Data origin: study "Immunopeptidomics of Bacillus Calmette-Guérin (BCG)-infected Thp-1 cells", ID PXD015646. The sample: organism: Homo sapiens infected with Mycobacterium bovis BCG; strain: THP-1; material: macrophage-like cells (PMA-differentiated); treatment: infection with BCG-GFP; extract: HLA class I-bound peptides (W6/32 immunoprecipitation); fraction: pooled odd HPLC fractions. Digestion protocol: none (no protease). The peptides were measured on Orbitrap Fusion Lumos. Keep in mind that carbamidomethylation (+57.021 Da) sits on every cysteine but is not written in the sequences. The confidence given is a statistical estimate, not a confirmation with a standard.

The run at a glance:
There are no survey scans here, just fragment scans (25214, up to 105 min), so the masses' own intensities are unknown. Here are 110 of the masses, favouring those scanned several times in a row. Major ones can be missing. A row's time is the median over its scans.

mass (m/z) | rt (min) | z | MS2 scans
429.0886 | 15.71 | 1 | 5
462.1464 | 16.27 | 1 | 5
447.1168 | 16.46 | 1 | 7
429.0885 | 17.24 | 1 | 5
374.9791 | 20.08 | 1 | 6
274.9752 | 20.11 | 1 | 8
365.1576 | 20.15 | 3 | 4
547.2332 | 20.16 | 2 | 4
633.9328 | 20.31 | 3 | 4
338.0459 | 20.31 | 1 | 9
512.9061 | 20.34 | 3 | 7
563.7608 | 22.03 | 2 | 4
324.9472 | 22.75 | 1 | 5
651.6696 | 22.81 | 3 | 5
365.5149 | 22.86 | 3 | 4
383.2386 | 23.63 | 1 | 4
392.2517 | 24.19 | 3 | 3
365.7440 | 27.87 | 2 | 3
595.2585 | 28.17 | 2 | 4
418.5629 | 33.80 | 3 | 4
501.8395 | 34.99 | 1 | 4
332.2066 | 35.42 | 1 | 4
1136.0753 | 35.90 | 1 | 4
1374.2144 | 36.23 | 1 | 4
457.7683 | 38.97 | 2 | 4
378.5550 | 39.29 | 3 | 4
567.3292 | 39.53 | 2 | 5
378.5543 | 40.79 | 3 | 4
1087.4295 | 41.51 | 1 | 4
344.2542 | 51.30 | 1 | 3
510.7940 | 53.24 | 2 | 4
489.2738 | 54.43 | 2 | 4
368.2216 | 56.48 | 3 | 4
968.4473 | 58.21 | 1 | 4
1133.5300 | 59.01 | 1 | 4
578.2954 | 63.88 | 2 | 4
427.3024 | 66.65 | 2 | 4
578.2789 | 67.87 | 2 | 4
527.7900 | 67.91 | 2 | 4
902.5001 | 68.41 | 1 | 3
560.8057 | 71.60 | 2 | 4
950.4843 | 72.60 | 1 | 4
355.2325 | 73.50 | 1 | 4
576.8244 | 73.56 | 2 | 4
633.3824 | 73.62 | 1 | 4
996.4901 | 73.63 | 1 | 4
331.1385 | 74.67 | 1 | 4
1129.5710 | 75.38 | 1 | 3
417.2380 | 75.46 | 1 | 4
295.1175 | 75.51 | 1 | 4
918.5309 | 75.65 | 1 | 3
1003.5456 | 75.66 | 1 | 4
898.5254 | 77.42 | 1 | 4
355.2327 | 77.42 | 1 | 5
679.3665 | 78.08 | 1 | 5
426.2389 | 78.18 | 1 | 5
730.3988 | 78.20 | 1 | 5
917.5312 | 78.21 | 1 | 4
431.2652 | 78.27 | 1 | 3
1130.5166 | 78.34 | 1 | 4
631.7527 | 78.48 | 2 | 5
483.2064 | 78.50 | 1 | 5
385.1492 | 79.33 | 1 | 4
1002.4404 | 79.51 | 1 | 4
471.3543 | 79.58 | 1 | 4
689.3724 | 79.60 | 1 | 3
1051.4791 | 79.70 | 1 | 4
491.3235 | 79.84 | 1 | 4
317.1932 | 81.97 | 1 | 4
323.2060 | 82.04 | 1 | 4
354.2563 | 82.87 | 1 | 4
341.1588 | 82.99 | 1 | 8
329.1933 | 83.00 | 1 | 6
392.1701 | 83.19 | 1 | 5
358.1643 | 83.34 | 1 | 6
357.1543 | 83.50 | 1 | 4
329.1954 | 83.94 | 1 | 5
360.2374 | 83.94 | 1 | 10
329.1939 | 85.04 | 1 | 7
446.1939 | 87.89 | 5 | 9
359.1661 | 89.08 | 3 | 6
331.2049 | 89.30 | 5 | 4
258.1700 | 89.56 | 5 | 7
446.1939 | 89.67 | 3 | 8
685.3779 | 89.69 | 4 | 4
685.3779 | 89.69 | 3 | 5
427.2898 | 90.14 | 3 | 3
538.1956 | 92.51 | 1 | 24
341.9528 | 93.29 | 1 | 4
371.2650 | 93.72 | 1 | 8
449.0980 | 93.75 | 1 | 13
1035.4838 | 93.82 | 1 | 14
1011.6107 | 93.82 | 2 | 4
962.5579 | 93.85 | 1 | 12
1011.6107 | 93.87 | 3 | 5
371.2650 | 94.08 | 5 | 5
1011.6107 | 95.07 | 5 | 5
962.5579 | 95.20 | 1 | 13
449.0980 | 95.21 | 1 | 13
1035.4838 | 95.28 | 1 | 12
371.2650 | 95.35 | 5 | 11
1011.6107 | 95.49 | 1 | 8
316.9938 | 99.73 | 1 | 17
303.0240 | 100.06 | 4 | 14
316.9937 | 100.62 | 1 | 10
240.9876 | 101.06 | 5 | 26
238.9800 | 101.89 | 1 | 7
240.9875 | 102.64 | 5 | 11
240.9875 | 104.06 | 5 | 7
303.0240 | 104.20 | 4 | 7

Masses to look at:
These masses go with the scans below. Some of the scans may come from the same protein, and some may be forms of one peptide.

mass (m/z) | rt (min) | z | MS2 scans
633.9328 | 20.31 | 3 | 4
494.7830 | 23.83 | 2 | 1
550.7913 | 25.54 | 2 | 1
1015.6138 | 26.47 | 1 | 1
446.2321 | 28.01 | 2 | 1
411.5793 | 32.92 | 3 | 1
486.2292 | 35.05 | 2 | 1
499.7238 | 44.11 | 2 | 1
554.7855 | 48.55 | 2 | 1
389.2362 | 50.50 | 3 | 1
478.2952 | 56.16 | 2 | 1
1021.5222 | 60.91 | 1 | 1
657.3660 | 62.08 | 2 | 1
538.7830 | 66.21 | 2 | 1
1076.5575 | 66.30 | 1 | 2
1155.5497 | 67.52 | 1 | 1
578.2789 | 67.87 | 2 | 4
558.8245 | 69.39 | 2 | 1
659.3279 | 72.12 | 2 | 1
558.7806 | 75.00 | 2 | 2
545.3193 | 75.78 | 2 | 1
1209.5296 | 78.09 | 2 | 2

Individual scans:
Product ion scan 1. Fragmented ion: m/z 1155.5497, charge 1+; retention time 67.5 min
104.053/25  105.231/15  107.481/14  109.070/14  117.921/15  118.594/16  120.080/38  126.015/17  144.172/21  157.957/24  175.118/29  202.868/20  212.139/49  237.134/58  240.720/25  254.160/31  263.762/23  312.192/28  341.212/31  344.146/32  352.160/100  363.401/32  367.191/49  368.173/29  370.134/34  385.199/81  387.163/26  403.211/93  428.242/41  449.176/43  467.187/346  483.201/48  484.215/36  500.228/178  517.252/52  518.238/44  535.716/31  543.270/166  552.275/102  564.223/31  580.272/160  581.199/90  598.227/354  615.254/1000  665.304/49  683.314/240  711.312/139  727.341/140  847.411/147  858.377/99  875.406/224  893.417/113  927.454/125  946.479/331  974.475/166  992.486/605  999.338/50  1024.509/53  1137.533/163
Explained peaks: b5 = 615.254, b5-NH3 = 598.227, a8 = 946.479, b7 = 875.406, b4 = 500.228, b8 = 974.475, precursor-H2O = 1137.533, a7 = 847.411, b6-NH3 = 711.312, y7 = 927.454, b7-NH3 = 858.377, b3 = 385.199, y8 = 1024.509, b4-NH3 = 483.201, imm F = 120.080, internal-PRDD = 484.215, internal-DDI = 344.146, internal-PR = 254.160, internal-RDD = 387.163, imm M = 104.053
Best candidate: MPRDDIFVY - almost certain
Source protein: Ubiquitin carboxyl-terminal hydrolase 4 (USP4, Q13107, Homo sapiens)

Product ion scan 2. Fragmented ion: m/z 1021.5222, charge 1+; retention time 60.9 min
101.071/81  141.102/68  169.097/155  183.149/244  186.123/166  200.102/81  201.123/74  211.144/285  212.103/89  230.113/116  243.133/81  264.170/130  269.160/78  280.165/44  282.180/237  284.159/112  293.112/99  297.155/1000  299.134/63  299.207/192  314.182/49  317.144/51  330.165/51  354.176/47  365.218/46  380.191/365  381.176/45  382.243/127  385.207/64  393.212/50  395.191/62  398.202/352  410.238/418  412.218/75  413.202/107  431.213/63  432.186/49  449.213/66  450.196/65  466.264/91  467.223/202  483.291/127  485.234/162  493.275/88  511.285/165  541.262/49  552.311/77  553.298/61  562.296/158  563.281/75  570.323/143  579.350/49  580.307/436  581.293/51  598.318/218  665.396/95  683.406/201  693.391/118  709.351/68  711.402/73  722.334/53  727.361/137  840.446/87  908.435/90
Explained peaks: internal-PAQ = 297.155, b6-H2O = 580.307, b4 = 410.238, internal-PAQT = 398.202, b2 = 211.144, a2 = 183.149, b3 = 282.180, b6 = 598.318, a7 = 683.406, b5 = 511.285, internal-PAQTS = 485.234, a6 = 570.323, a5 = 483.291, a4 = 382.243, b7-H2O = 693.391, y2-H2O = 293.112, y8 = 908.435, b5-H2O = 493.275, b8 = 840.446, imm Q = 101.071, b7 = 711.402, internal-QTS-H2O = 299.134, internal-TSLE = 431.213, y6-H2O = 722.334, b6-NH3 = 581.293, internal-QTS = 317.144, internal-SLE = 330.165, b4-NH3 = 393.212
Best candidate: LPAQTSLEY - almost certain
Source protein: NHL repeat-containing protein 2 (NHLRC2, Q8NBF2, Homo sapiens)

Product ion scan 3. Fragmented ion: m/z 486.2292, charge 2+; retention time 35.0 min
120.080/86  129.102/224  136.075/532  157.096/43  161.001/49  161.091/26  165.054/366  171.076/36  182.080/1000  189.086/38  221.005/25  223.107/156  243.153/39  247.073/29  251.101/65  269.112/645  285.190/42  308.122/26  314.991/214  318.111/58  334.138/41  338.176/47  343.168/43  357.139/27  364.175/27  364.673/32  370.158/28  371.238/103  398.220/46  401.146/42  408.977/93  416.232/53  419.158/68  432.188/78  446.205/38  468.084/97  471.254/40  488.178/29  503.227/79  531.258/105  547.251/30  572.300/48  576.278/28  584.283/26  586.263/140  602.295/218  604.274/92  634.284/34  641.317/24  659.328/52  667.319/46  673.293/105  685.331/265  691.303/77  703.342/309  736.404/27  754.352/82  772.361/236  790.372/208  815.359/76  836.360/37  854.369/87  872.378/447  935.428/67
Explained peaks: y1 = 182.080, y2 = 269.112, imm Y = 136.075, y8 = 872.378, b7 = 703.342, b7-H2O = 685.331, b8-H2O = 772.361, a2 = 129.102, b6 = 602.295, b8 = 790.372, b5 = 531.258, y8-H2O = 854.369, internal-GKMD = 432.188, y7 = 815.359, internal-MDAT = 419.158, y2-H2O = 251.101, internal-MDA = 318.111, b4 = 416.232, b4-H2O = 398.220, b2 = 157.096, b7-H2O++ = 343.168, b3 = 285.190, internal-TS = 189.086, internal-KMDA = 446.205, internal-TS-H2O = 171.076, internal-MD = 247.073, y3 = 370.158, internal-TS-CO = 161.091, b6-H2O = 584.283
Best candidate: VGKMDATSY - almost certain
Source protein: Protein disulfide-isomerase TMX3 (TMX3, Q96JJ7, Homo sapiens)

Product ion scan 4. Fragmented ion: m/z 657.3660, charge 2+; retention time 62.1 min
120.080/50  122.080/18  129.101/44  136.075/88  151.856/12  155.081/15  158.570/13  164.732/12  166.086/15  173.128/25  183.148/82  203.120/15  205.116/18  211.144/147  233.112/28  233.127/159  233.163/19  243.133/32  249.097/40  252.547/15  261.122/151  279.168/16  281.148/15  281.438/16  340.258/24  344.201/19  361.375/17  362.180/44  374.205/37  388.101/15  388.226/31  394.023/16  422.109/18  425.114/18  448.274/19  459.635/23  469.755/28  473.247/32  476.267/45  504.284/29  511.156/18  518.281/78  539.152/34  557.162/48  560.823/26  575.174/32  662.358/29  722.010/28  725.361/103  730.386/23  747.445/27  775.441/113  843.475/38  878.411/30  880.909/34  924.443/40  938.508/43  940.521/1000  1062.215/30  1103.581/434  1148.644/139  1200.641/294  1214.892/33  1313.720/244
Explained peaks: y8 = 940.521, y9 = 1103.581, y10 = 1200.641, precursor = 1313.720, internal-PY-CO = 233.127, internal-PY = 261.122, b2 = 211.144, b10 = 1148.644, imm Y = 136.075, a2 = 183.148, b9++ = 518.281, imm F = 120.080, y7 = 843.475, b3 = 374.205, internal-LE = 243.133, y4 = 473.247, internal-PLEKGH = 662.358, y6 = 730.386, y2 = 279.168, y1 = 166.086
Best candidate: IPYPLEKGHLF - almost certain
Source protein: Suppressor of tumorigenicity 7 protein (ST7, Q9NRC1, Homo sapiens) (or a close relative)

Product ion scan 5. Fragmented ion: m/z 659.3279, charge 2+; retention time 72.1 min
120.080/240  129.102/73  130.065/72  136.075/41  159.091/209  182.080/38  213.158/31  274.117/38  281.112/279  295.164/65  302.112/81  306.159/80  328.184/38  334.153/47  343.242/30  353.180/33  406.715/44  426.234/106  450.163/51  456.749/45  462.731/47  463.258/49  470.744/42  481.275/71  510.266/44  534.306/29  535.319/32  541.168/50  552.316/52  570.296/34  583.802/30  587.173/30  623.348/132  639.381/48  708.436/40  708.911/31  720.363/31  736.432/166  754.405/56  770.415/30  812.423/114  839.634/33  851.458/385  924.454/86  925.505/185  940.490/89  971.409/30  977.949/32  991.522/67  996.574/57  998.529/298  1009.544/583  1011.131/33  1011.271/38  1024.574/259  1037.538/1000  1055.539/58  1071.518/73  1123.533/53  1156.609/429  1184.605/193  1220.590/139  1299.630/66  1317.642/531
Explained peaks: b10 = 1037.538, a10 = 1009.544, precursor = 1317.642, a11 = 1156.609, b9 = 851.458, y2 = 281.112, imm F = 120.080, imm W = 159.091, b11 = 1184.605, b8 = 736.432, y11 = 1220.590, b7 = 623.348, b9++ = 426.234, internal-DW = 302.112, internal-WF-CO = 306.159, b5 = 481.275, y10 = 1123.533, b6 = 552.316, internal-WF = 334.153, b10-H2O++ = 510.266, a8 = 708.436, internal-DW-CO = 274.117, b4 = 353.180, b11-H2O++ = 583.802, b6-H2O = 534.306
Best candidate: PPSAKAAIDWFD - almost certain
Source protein: RNA-binding protein FUS (FUS, P35637, Homo sapiens) (or a close relative)

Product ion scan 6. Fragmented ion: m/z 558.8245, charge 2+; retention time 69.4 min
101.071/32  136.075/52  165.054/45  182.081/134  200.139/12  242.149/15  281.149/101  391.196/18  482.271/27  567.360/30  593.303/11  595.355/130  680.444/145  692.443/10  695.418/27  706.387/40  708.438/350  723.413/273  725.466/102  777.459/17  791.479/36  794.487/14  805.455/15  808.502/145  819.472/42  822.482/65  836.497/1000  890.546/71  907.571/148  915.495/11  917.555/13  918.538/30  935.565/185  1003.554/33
Explained peaks: b7 = 836.497, b6 = 708.438, internal-PRDLLQ = 723.413, b8 = 935.565, a8 = 907.571, a6 = 680.444, a7 = 808.502, y1 = 182.081, b5 = 595.355, y2 = 281.149, imm Y = 136.075, b7-NH3 = 819.472, y8 = 1003.554, imm Q = 101.071, a5 = 567.360, b8-NH3 = 918.538, b4 = 482.271, y3-H2O = 391.196, internal-LQ = 242.149, b8-H2O = 917.555
Best candidate: LPRDLLQVY - almost certain
Source protein: RIMS-binding protein 3A (RIMBP3, Q9UFD9, Homo sapiens)

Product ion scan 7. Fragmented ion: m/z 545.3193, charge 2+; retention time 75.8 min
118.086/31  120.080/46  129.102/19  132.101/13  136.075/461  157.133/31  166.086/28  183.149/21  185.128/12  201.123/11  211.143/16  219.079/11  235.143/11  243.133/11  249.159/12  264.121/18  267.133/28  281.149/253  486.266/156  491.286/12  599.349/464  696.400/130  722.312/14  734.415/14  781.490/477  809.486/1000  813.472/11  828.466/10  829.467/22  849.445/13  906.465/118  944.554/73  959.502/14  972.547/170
Explained peaks: b7 = 809.486, a7 = 781.490, b5 = 599.349, imm Y = 136.075, y2 = 281.149, b8 = 972.547, b4 = 486.266, b6 = 696.400, a8 = 944.554, y1 = 118.086, internal-LP-CO = 183.149, internal-LP = 211.143, y4 = 491.286
Best candidate: RTLDLPIYV - highly likely
Source protein: Coatomer subunit alpha (COPA, P53621, Homo sapiens)

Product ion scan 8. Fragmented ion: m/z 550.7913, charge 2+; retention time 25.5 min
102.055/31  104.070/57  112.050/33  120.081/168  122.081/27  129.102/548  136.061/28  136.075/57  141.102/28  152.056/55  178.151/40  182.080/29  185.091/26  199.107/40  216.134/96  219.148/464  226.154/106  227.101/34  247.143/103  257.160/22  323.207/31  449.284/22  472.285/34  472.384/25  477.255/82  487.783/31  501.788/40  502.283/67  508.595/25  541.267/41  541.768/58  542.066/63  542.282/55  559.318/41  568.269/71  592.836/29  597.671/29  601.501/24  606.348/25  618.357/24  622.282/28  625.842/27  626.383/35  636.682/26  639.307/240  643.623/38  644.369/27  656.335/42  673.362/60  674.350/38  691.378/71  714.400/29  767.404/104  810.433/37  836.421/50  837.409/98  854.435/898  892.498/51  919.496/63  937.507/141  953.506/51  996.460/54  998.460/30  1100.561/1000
Explained peaks: y8 = 854.435, a2 = 219.148, y6 = 639.307, imm F = 120.081, y7 = 767.404, b2 = 247.143, y8-NH3 = 837.409, internal-SK = 216.134, y9++ = 477.255, y5 = 568.269, b9 = 919.496, imm Y = 136.075, y9 = 953.506, y8-H2O = 836.421, y1 = 182.080, y6-NH3 = 622.282, internal-KAG = 257.160
Best candidate: FVSKAGKSNY - almost certain
Source protein: Pre-mRNA-splicing factor SYF1 (XAB2, Q9HCS7, Homo sapiens)

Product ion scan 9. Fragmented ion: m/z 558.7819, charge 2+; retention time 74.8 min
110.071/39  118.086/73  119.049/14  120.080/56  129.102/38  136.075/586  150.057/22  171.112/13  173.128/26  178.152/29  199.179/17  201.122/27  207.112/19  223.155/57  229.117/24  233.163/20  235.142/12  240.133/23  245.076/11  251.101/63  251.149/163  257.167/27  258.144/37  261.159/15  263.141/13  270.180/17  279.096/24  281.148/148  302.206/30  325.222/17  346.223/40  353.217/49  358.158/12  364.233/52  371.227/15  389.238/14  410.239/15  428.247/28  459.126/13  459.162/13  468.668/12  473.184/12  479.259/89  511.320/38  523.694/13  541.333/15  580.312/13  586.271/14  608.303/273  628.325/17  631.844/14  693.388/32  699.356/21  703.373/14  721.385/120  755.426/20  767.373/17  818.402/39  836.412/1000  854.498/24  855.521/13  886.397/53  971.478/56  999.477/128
Explained peaks: b7 = 836.412, imm Y = 136.075, b5 = 608.303, b2 = 251.149, y2 = 281.148, b8 = 999.477, b6 = 721.385, b4 = 479.259, y1 = 118.086, internal-DY-CO = 251.101, a2 = 223.155, a8 = 971.478, b3 = 364.233, b3-H2O = 346.223, b7-H2O = 818.402, imm H = 110.071, a6 = 693.388, internal-ID-CO = 201.122, internal-DY = 279.096, internal-ID = 229.117, b4++ = 240.133, b6-H2O = 703.373, y2-H2O = 263.141, internal-IDE = 358.158, internal-DELD = 473.184, internal-DE = 245.076
Best candidate: HLIDELDYV - almost certain
Source protein: Ubiquitin carboxyl-terminal hydrolase 4 (USP4, Q13107, Homo sapiens)

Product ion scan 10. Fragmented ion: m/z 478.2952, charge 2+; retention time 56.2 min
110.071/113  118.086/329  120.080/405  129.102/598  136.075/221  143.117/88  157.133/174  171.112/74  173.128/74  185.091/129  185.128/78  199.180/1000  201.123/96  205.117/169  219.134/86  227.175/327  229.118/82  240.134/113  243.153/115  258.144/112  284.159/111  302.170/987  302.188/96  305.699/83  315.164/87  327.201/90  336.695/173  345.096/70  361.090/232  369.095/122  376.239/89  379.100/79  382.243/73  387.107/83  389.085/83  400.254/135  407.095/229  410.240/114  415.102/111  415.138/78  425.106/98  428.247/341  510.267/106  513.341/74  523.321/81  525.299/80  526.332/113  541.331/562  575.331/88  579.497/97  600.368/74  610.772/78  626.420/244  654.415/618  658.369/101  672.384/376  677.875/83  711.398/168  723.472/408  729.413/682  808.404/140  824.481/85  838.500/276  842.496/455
Explained peaks: a2 = 199.180, y3 = 302.170, y7 = 729.413, b6 = 654.415, b5 = 541.331, y8 = 842.496, internal-LEKG = 428.247, y1 = 118.086, b2 = 227.175, b8 = 838.500, a6 = 626.420, y2 = 205.117, y7-H2O = 711.398, internal-PS = 185.091, internal-EK-H2O = 240.134, internal-EK = 258.144, y3-H2O = 284.159, b7++ = 376.239, internal-GL-CO = 143.117, internal-EKG = 315.164, y8-H2O = 824.481, b5-H2O = 523.321, y6 = 600.368, a5 = 513.341, internal-GL = 171.112
Best candidate: LLEKGLPSV - almost certain
Source protein: Protein furry homolog (FRY, Q5TBA9, Homo sapiens)

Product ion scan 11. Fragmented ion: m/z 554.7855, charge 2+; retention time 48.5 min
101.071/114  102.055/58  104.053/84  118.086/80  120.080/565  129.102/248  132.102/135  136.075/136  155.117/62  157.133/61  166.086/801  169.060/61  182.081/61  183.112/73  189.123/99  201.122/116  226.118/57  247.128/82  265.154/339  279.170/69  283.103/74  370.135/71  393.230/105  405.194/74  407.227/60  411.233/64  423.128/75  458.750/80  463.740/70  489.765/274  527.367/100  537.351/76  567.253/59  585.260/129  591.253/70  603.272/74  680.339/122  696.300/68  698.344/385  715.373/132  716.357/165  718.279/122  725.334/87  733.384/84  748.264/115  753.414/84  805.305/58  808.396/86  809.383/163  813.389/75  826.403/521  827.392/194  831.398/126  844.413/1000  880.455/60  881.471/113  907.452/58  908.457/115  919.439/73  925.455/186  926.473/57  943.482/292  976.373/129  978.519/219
Explained peaks: b8 = 844.413, y1 = 166.086, imm F = 120.080, b8-H2O = 826.403, b7-H2O = 698.344, y2 = 265.154, b9 = 943.482, b8-NH3 = 827.392, b7 = 716.357, b6-H2O = 585.260, internal-SL = 201.122, imm Q = 101.071, b3-H2O = 283.103, b6 = 603.272, internal-SL-H2O = 183.112, b4-H2O = 370.135, b2-H2O = 169.060, a1 = 102.055
Best candidate: EGNSKSLQVF - highly likely
Source protein: Protein mono-ADP-ribosyltransferase PARP9 (PARP9, Q8IXQ6, Homo sapiens)

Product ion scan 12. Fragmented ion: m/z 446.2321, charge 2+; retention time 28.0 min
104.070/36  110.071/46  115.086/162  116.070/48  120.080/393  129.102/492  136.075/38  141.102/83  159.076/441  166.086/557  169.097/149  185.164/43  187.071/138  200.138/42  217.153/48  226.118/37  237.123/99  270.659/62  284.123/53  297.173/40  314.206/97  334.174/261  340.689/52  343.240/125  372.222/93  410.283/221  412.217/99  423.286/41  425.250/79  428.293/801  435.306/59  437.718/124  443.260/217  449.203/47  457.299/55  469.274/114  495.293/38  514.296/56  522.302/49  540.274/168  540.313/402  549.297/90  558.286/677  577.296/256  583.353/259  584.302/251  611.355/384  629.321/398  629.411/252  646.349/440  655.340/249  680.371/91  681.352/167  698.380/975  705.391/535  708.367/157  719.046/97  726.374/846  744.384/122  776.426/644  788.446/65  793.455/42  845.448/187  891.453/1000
Explained peaks: precursor = 891.453, a7 = 698.380, b7 = 726.374, b5 = 558.286, y7 = 776.426, y1 = 166.086, y6 = 705.391, a2 = 159.076, imm F = 120.080, y3 = 334.174, y5 = 577.296, b6 = 655.340, b4 = 443.260, b5-H2O = 540.274, b7-H2O = 708.367, internal-PA = 169.097, b2 = 187.071, precursor-NH3++ = 437.718, internal-KKDP = 469.274, y2 = 237.123, internal-KDPA = 412.217, internal-KKD = 372.222, internal-PA-CO = 141.102, b4-H2O = 425.250, internal-DPA = 284.123, y4 = 449.203, internal-AK = 200.138
Best candidate: DAKKDPAF - almost certain
Source protein: Nuclear receptor corepressor 1 (NCOR1, O75376, Homo sapiens)

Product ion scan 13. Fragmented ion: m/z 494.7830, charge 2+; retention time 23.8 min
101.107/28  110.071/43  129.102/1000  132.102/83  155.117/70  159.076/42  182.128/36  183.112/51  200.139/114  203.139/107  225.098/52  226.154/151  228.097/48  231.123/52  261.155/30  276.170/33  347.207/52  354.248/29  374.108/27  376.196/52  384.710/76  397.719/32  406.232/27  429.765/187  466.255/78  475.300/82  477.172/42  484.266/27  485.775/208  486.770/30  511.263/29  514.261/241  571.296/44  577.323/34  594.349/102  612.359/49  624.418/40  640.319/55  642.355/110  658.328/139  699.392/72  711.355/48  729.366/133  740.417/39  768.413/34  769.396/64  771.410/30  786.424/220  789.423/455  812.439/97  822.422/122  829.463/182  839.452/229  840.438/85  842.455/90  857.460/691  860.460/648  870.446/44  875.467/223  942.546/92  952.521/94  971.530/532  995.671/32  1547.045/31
Explained peaks: b8 = 857.460, y8 = 860.460, y7 = 789.423, y5 = 514.261, b8-H2O = 839.452, b7 = 786.424, precursor-H2O++ = 485.775, a8 = 829.463, b2 = 200.139, y6 = 642.355, y2 = 203.139, b5-H2O = 594.349, y8-H2O = 842.455, b8-NH3 = 840.438, y1 = 132.102, b4 = 475.300, b7-H2O++ = 384.710, b6 = 699.392, b7-NH3 = 769.396, internal-HS = 225.098, b3 = 347.207, b2-NH3 = 183.112, b5 = 612.359, imm H = 110.071, internal-SA = 159.076, b2-H2O = 182.128, b7-H2O = 768.413, internal-FK = 276.170, y7-H2O = 771.410, a1 = 101.107, internal-AFKH = 484.266
Best candidate: KAFKHSSAL - almost certain
Source protein: Zinc finger protein 91 (ZNF91, Q05481, Homo sapiens) (or a close relative)

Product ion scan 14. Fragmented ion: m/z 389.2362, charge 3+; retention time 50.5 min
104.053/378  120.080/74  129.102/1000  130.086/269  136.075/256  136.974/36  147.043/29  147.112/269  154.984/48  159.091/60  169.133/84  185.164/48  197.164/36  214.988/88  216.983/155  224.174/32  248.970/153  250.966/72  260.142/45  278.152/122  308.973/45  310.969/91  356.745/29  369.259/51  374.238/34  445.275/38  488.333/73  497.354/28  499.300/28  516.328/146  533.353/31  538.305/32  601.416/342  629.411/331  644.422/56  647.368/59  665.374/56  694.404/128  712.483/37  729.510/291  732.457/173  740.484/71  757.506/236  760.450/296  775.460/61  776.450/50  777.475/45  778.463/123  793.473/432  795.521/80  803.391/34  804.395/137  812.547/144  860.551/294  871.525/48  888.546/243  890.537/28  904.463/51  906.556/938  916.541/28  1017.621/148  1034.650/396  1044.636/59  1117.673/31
Explained peaks: y1-H2O = 129.102, y7 = 906.556, y6 = 793.473, y8 = 1034.650, imm M = 104.053, a7 = 860.551, y1 = 147.112, y1-NH3 = 130.086, b7 = 888.546, y8-NH3 = 1017.621, internal-LVRF = 516.328, y5 = 694.404, y2 = 278.152, imm F = 120.080, b6 = 775.460, internal-LVR = 369.259, y6-NH3 = 776.450, b7-NH3 = 871.525, b2 = 260.142, y4 = 538.305, internal-KLVR = 497.354
Best candidate: MKLVRFLMK - almost certain
Source protein: Small nuclear ribonucleoprotein Sm D1 (SNRPD1, P62314, Homo sapiens)

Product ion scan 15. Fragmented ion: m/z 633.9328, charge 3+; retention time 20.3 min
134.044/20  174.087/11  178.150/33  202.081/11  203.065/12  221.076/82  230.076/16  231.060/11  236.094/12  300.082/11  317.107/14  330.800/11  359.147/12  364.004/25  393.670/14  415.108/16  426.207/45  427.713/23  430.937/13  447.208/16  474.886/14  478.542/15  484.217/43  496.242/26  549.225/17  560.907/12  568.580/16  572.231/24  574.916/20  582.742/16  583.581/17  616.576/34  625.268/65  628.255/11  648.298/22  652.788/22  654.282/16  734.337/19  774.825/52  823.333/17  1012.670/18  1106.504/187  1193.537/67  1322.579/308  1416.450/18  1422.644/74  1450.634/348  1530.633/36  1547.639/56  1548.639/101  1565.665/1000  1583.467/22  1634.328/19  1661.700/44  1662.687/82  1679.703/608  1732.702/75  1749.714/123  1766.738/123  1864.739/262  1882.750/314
Explained peaks: b14 = 1565.665, b15 = 1679.703, b13 = 1450.634, b12 = 1322.579, b10 = 1106.504, b16-NH3 = 1749.714, b16 = 1766.738, b14-NH3 = 1548.639, b15-NH3 = 1662.687, y2 = 221.076, a13 = 1422.644, b11 = 1193.537, b14-H2O = 1547.639, b14-NH3++ = 774.825, b4 = 426.207, b15-H2O = 1661.700, b9++ = 496.242, b8++ = 427.713, b12-H2O++ = 652.788, y1 = 134.044, internal-DN = 230.076, y3-H2O = 317.107, y2-H2O = 203.065, internal-NS-CO = 174.087, internal-NS = 202.081, precursor-NH3+++ = 628.255
Best candidate: GPRDQGSRHDSEQDNSD - almost certain
Source protein: RNA-binding protein FUS (FUS, P35637, Homo sapiens)

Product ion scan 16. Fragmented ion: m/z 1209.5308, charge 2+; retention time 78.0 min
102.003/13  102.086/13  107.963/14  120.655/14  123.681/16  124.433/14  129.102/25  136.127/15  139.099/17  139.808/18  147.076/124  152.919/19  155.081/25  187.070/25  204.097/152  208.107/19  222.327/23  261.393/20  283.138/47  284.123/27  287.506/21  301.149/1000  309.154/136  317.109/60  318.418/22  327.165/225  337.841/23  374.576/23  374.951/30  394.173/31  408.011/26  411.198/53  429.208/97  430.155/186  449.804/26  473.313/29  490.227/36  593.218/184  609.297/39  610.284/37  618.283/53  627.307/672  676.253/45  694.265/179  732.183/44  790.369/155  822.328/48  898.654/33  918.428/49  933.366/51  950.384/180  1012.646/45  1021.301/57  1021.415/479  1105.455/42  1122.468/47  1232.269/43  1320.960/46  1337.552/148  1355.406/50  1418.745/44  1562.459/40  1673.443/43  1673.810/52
Explained peaks: y3 = 301.149, y6 = 627.307, b9 = 1021.415, internal-PTQ = 327.165, b4 = 430.155, b5 = 593.218, b8 = 950.384, b6 = 694.265, y7 = 790.369, y2 = 204.097, b12 = 1337.552, internal-PTQ-H2O = 309.154, y1 = 147.076, y4 = 429.208, internal-SND = 317.109, y4-H2O = 411.198, y9 = 918.428, b7 = 822.328, y3-H2O = 283.138, b10 = 1122.468, b6-H2O = 676.253, y6-H2O = 609.297, y6-NH3 = 610.284, internal-YPTQ = 490.227, y3-NH3 = 284.123, y2-NH3 = 187.070, internal-PG = 155.081
Best candidate: [Acetyl]-ASNDYTQQATQSYGAYPTQPGQ - almost certain
Source protein: RNA-binding protein FUS (FUS, P35637, Homo sapiens)

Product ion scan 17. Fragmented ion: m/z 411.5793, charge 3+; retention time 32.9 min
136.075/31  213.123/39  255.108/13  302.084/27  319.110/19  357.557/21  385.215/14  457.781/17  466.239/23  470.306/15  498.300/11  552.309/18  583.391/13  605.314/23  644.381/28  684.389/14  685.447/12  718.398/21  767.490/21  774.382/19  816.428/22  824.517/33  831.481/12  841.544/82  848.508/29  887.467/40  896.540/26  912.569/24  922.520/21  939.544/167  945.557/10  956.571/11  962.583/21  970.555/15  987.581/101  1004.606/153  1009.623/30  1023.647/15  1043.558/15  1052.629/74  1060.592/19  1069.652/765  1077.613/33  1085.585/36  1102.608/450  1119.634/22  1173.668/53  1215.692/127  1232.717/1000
Explained peaks: precursor = 1232.717, y8-NH3 = 1102.608, y7 = 1004.606, y7-NH3 = 987.581, imm Y = 136.075, y6 = 848.508, y3 = 466.239, y4-NH3 = 605.314, y8 = 1119.634, b6 = 767.490, y5-NH3 = 718.398, a4 = 470.306, b3 = 385.215, y6-NH3 = 831.481, b4 = 498.300
Best candidate: LDRILRQRY - almost certain
Source protein: Ribosomal protein S6 kinase alpha-2 (RPS6KA2, Q15349, Homo sapiens)

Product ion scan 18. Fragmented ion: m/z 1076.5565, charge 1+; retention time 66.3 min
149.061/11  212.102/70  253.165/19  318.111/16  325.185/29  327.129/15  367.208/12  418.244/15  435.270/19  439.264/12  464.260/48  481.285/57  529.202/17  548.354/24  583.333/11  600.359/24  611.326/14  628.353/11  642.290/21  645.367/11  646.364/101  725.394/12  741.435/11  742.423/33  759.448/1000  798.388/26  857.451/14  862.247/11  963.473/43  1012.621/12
Explained peaks: y6 = 759.448, internal-PN = 212.102, internal-PNIR = 481.285, y6-NH3 = 742.423, internal-PNI = 325.185, b7 = 798.388, y4 = 548.354, b6 = 642.290, y3 = 435.270, b5 = 529.202, b3 = 318.111, internal-DPN = 327.129, y7-NH3 = 857.451, internal-PNIRF = 628.353, y5-NH3 = 645.367
Best candidate: MADPNIRFL - almost certain
Source protein: Stimulator of interferon genes protein (STING1, Q86WV6, Homo sapiens)

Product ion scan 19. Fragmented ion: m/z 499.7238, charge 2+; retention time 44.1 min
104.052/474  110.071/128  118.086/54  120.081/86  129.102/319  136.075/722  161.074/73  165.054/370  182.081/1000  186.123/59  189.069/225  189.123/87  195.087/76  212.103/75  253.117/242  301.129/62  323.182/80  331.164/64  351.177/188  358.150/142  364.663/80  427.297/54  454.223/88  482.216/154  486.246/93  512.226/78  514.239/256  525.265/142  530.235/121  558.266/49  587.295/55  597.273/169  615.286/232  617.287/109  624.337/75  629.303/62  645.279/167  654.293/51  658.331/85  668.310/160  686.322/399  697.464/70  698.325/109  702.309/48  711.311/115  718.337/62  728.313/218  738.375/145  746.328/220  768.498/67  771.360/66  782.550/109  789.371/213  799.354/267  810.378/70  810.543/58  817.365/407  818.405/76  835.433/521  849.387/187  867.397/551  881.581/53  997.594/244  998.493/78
Explained peaks: y1 = 182.081, imm Y = 136.075, y8 = 867.397, imm M = 104.052, b8 = 817.365, b8-H2O = 799.354, y2 = 253.117, b2 = 189.069, b7 = 746.328, b7-H2O = 728.313, a8 = 789.371, internal-GVGH = 351.177, y8-H2O = 849.387, b6 = 645.279, b5 = 482.216, internal-GHY = 358.150, imm H = 110.071, y6 = 711.311, a6 = 617.287, a5 = 454.223, b7-H2O++ = 364.663, internal-GH = 195.087, a2 = 161.074, y7 = 810.378, internal-HY = 301.129, a7 = 718.337
Best candidate: MGVGHYTAY - almost certain
Source protein: Ubiquitin carboxyl-terminal hydrolase 4 (USP4, Q13107, Homo sapiens)
Likely co-fragmented peptide: YPNVGKSSF/2 at m/z 499.75, with y5 = 525.265, y6 = 624.337, y7 = 738.375, y8 = 835.433

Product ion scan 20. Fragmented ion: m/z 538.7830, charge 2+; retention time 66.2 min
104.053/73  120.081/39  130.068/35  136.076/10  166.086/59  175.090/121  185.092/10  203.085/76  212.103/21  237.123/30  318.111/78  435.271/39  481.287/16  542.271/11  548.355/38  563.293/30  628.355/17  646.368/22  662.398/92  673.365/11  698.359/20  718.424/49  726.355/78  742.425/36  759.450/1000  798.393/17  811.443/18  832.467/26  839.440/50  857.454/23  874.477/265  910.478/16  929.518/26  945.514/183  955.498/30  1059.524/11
Same neutral mass as scan 18, in a different charge state and at about the same time. The peaks in common include scan 18's b3, b7, y3, y4 and y6.
Explained peaks: y6 = 759.450, y7 = 874.477, y8 = 945.514, a2 = 175.090, y5 = 662.398, b3 = 318.111, b2 = 203.085, imm M = 104.053, y3 = 435.271, imm F = 120.081, y4 = 548.355, y6-NH3 = 742.425, y7-NH3 = 857.454, internal-PN = 212.103, b7 = 798.393, internal-PNIRF = 628.355, internal-PNIR = 481.287
Best candidate: MADPNIRFL - almost certain
Source protein: Stimulator of interferon genes protein (STING1, Q86WV6, Homo sapiens)
Likely co-fragmented peptide: SPHLQYIAF/2 at m/z 538.28, with y1 = 166.086, b2 = 185.092, y2 = 237.123, b5 = 563.293, b6 = 726.355, b7 = 839.440, b8 = 910.478

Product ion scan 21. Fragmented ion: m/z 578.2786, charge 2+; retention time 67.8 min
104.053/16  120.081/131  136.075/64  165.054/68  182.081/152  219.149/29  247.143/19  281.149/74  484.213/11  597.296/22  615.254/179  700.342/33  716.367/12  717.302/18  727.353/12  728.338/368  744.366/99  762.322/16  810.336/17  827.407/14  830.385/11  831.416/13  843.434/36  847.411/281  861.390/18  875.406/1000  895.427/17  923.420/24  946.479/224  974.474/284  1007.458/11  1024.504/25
The same neutral mass as scan 1, at another charge and at about the same time. The peaks in common include that scan's b5, b7, b8 and y8.
Explained peaks: b7 = 875.406, b6 = 728.338, b8 = 974.474, a7 = 847.411, a8 = 946.479, b5 = 615.254, y1 = 182.081, imm F = 120.081, internal-PRDDIF = 744.366, y2 = 281.149, imm Y = 136.075, a6 = 700.342, internal-FV-CO = 219.149, y8 = 1024.504, internal-PRDDI = 597.296, internal-FV = 247.143, imm M = 104.053, internal-PRDD = 484.213
Best candidate: MPRDDIFVY - almost certain
Source protein: Ubiquitin carboxyl-terminal hydrolase 4 (USP4, Q13107, Homo sapiens)

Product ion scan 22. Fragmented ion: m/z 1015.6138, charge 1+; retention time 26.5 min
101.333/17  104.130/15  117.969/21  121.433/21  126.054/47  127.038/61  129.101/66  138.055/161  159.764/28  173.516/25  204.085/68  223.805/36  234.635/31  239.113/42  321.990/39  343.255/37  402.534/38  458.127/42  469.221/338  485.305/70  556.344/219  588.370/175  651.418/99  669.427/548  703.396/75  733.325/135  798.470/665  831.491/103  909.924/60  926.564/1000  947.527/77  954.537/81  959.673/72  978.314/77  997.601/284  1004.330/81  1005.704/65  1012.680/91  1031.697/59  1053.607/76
Explained peaks: b8 = 926.564, b7 = 798.470, b6 = 669.427, precursor-H2O = 997.601, b5 = 556.344, y5 = 588.370, y7 = 831.491, b6-H2O = 651.418, y6 = 703.396, internal-LKDK = 485.305
Best candidate: ALKDKIEKA - highly likely
Source protein: Endoplasmin (HSP90B1, P14625, Homo sapiens) (or a close relative)

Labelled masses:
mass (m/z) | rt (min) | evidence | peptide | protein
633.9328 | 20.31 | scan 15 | GPRDQGSRHDSEQDNSD | FUS
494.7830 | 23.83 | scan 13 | KAFKHSSAL | ZNF91 (or a close relative)
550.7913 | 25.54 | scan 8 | FVSKAGKSNY | XAB2
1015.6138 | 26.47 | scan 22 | ALKDKIEKA | HSP90B1 (or a close relative)
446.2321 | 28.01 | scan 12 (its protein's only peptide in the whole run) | DAKKDPAF | NCOR1 (rests on one peptide)
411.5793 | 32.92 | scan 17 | LDRILRQRY | RPS6KA2
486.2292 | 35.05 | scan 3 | VGKMDATSY | TMX3
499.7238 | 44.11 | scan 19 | MGVGHYTAY | USP4
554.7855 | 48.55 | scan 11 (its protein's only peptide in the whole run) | EGNSKSLQVF | PARP9 (rests on one peptide)
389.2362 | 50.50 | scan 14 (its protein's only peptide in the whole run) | MKLVRFLMK | SNRPD1 (rests on one peptide)
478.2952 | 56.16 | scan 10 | LLEKGLPSV | FRY
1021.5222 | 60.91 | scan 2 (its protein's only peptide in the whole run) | LPAQTSLEY | NHLRC2 (rests on one peptide)
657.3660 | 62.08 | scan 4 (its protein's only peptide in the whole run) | IPYPLEKGHLF | ST7 (or a close relative) (rests on one peptide)
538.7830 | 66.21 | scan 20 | MADPNIRFL | STING1
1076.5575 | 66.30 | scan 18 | MADPNIRFL | STING1
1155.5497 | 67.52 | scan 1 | MPRDDIFVY | USP4
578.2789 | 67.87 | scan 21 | MPRDDIFVY | USP4
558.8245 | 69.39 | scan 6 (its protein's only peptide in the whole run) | LPRDLLQVY | RIMBP3 (rests on one peptide)
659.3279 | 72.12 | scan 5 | PPSAKAAIDWFD | FUS (or a close relative)
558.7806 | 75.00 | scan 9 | HLIDELDYV | USP4
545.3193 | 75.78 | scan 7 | RTLDLPIYV | COPA
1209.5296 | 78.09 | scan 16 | [Acetyl]-ASNDYTQQATQSYGAYPTQPGQ | FUS

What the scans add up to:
- Scans 1, 9, 19 and 21: 3 peptides of Ubiquitin carboxyl-terminal hydrolase 4 (USP4, Q13107, Homo sapiens). These scans cover residues 86-94, 557-565 and 877-885 of its 963 residues.
- Scans 5, 15 and 16: 3 peptides of RNA-binding protein FUS (FUS, P35637, Homo sapiens). These scans cover residues 2-23, 267-283 and 344-355 of its 526 residues. 1 of the peptides could also come from a close relative.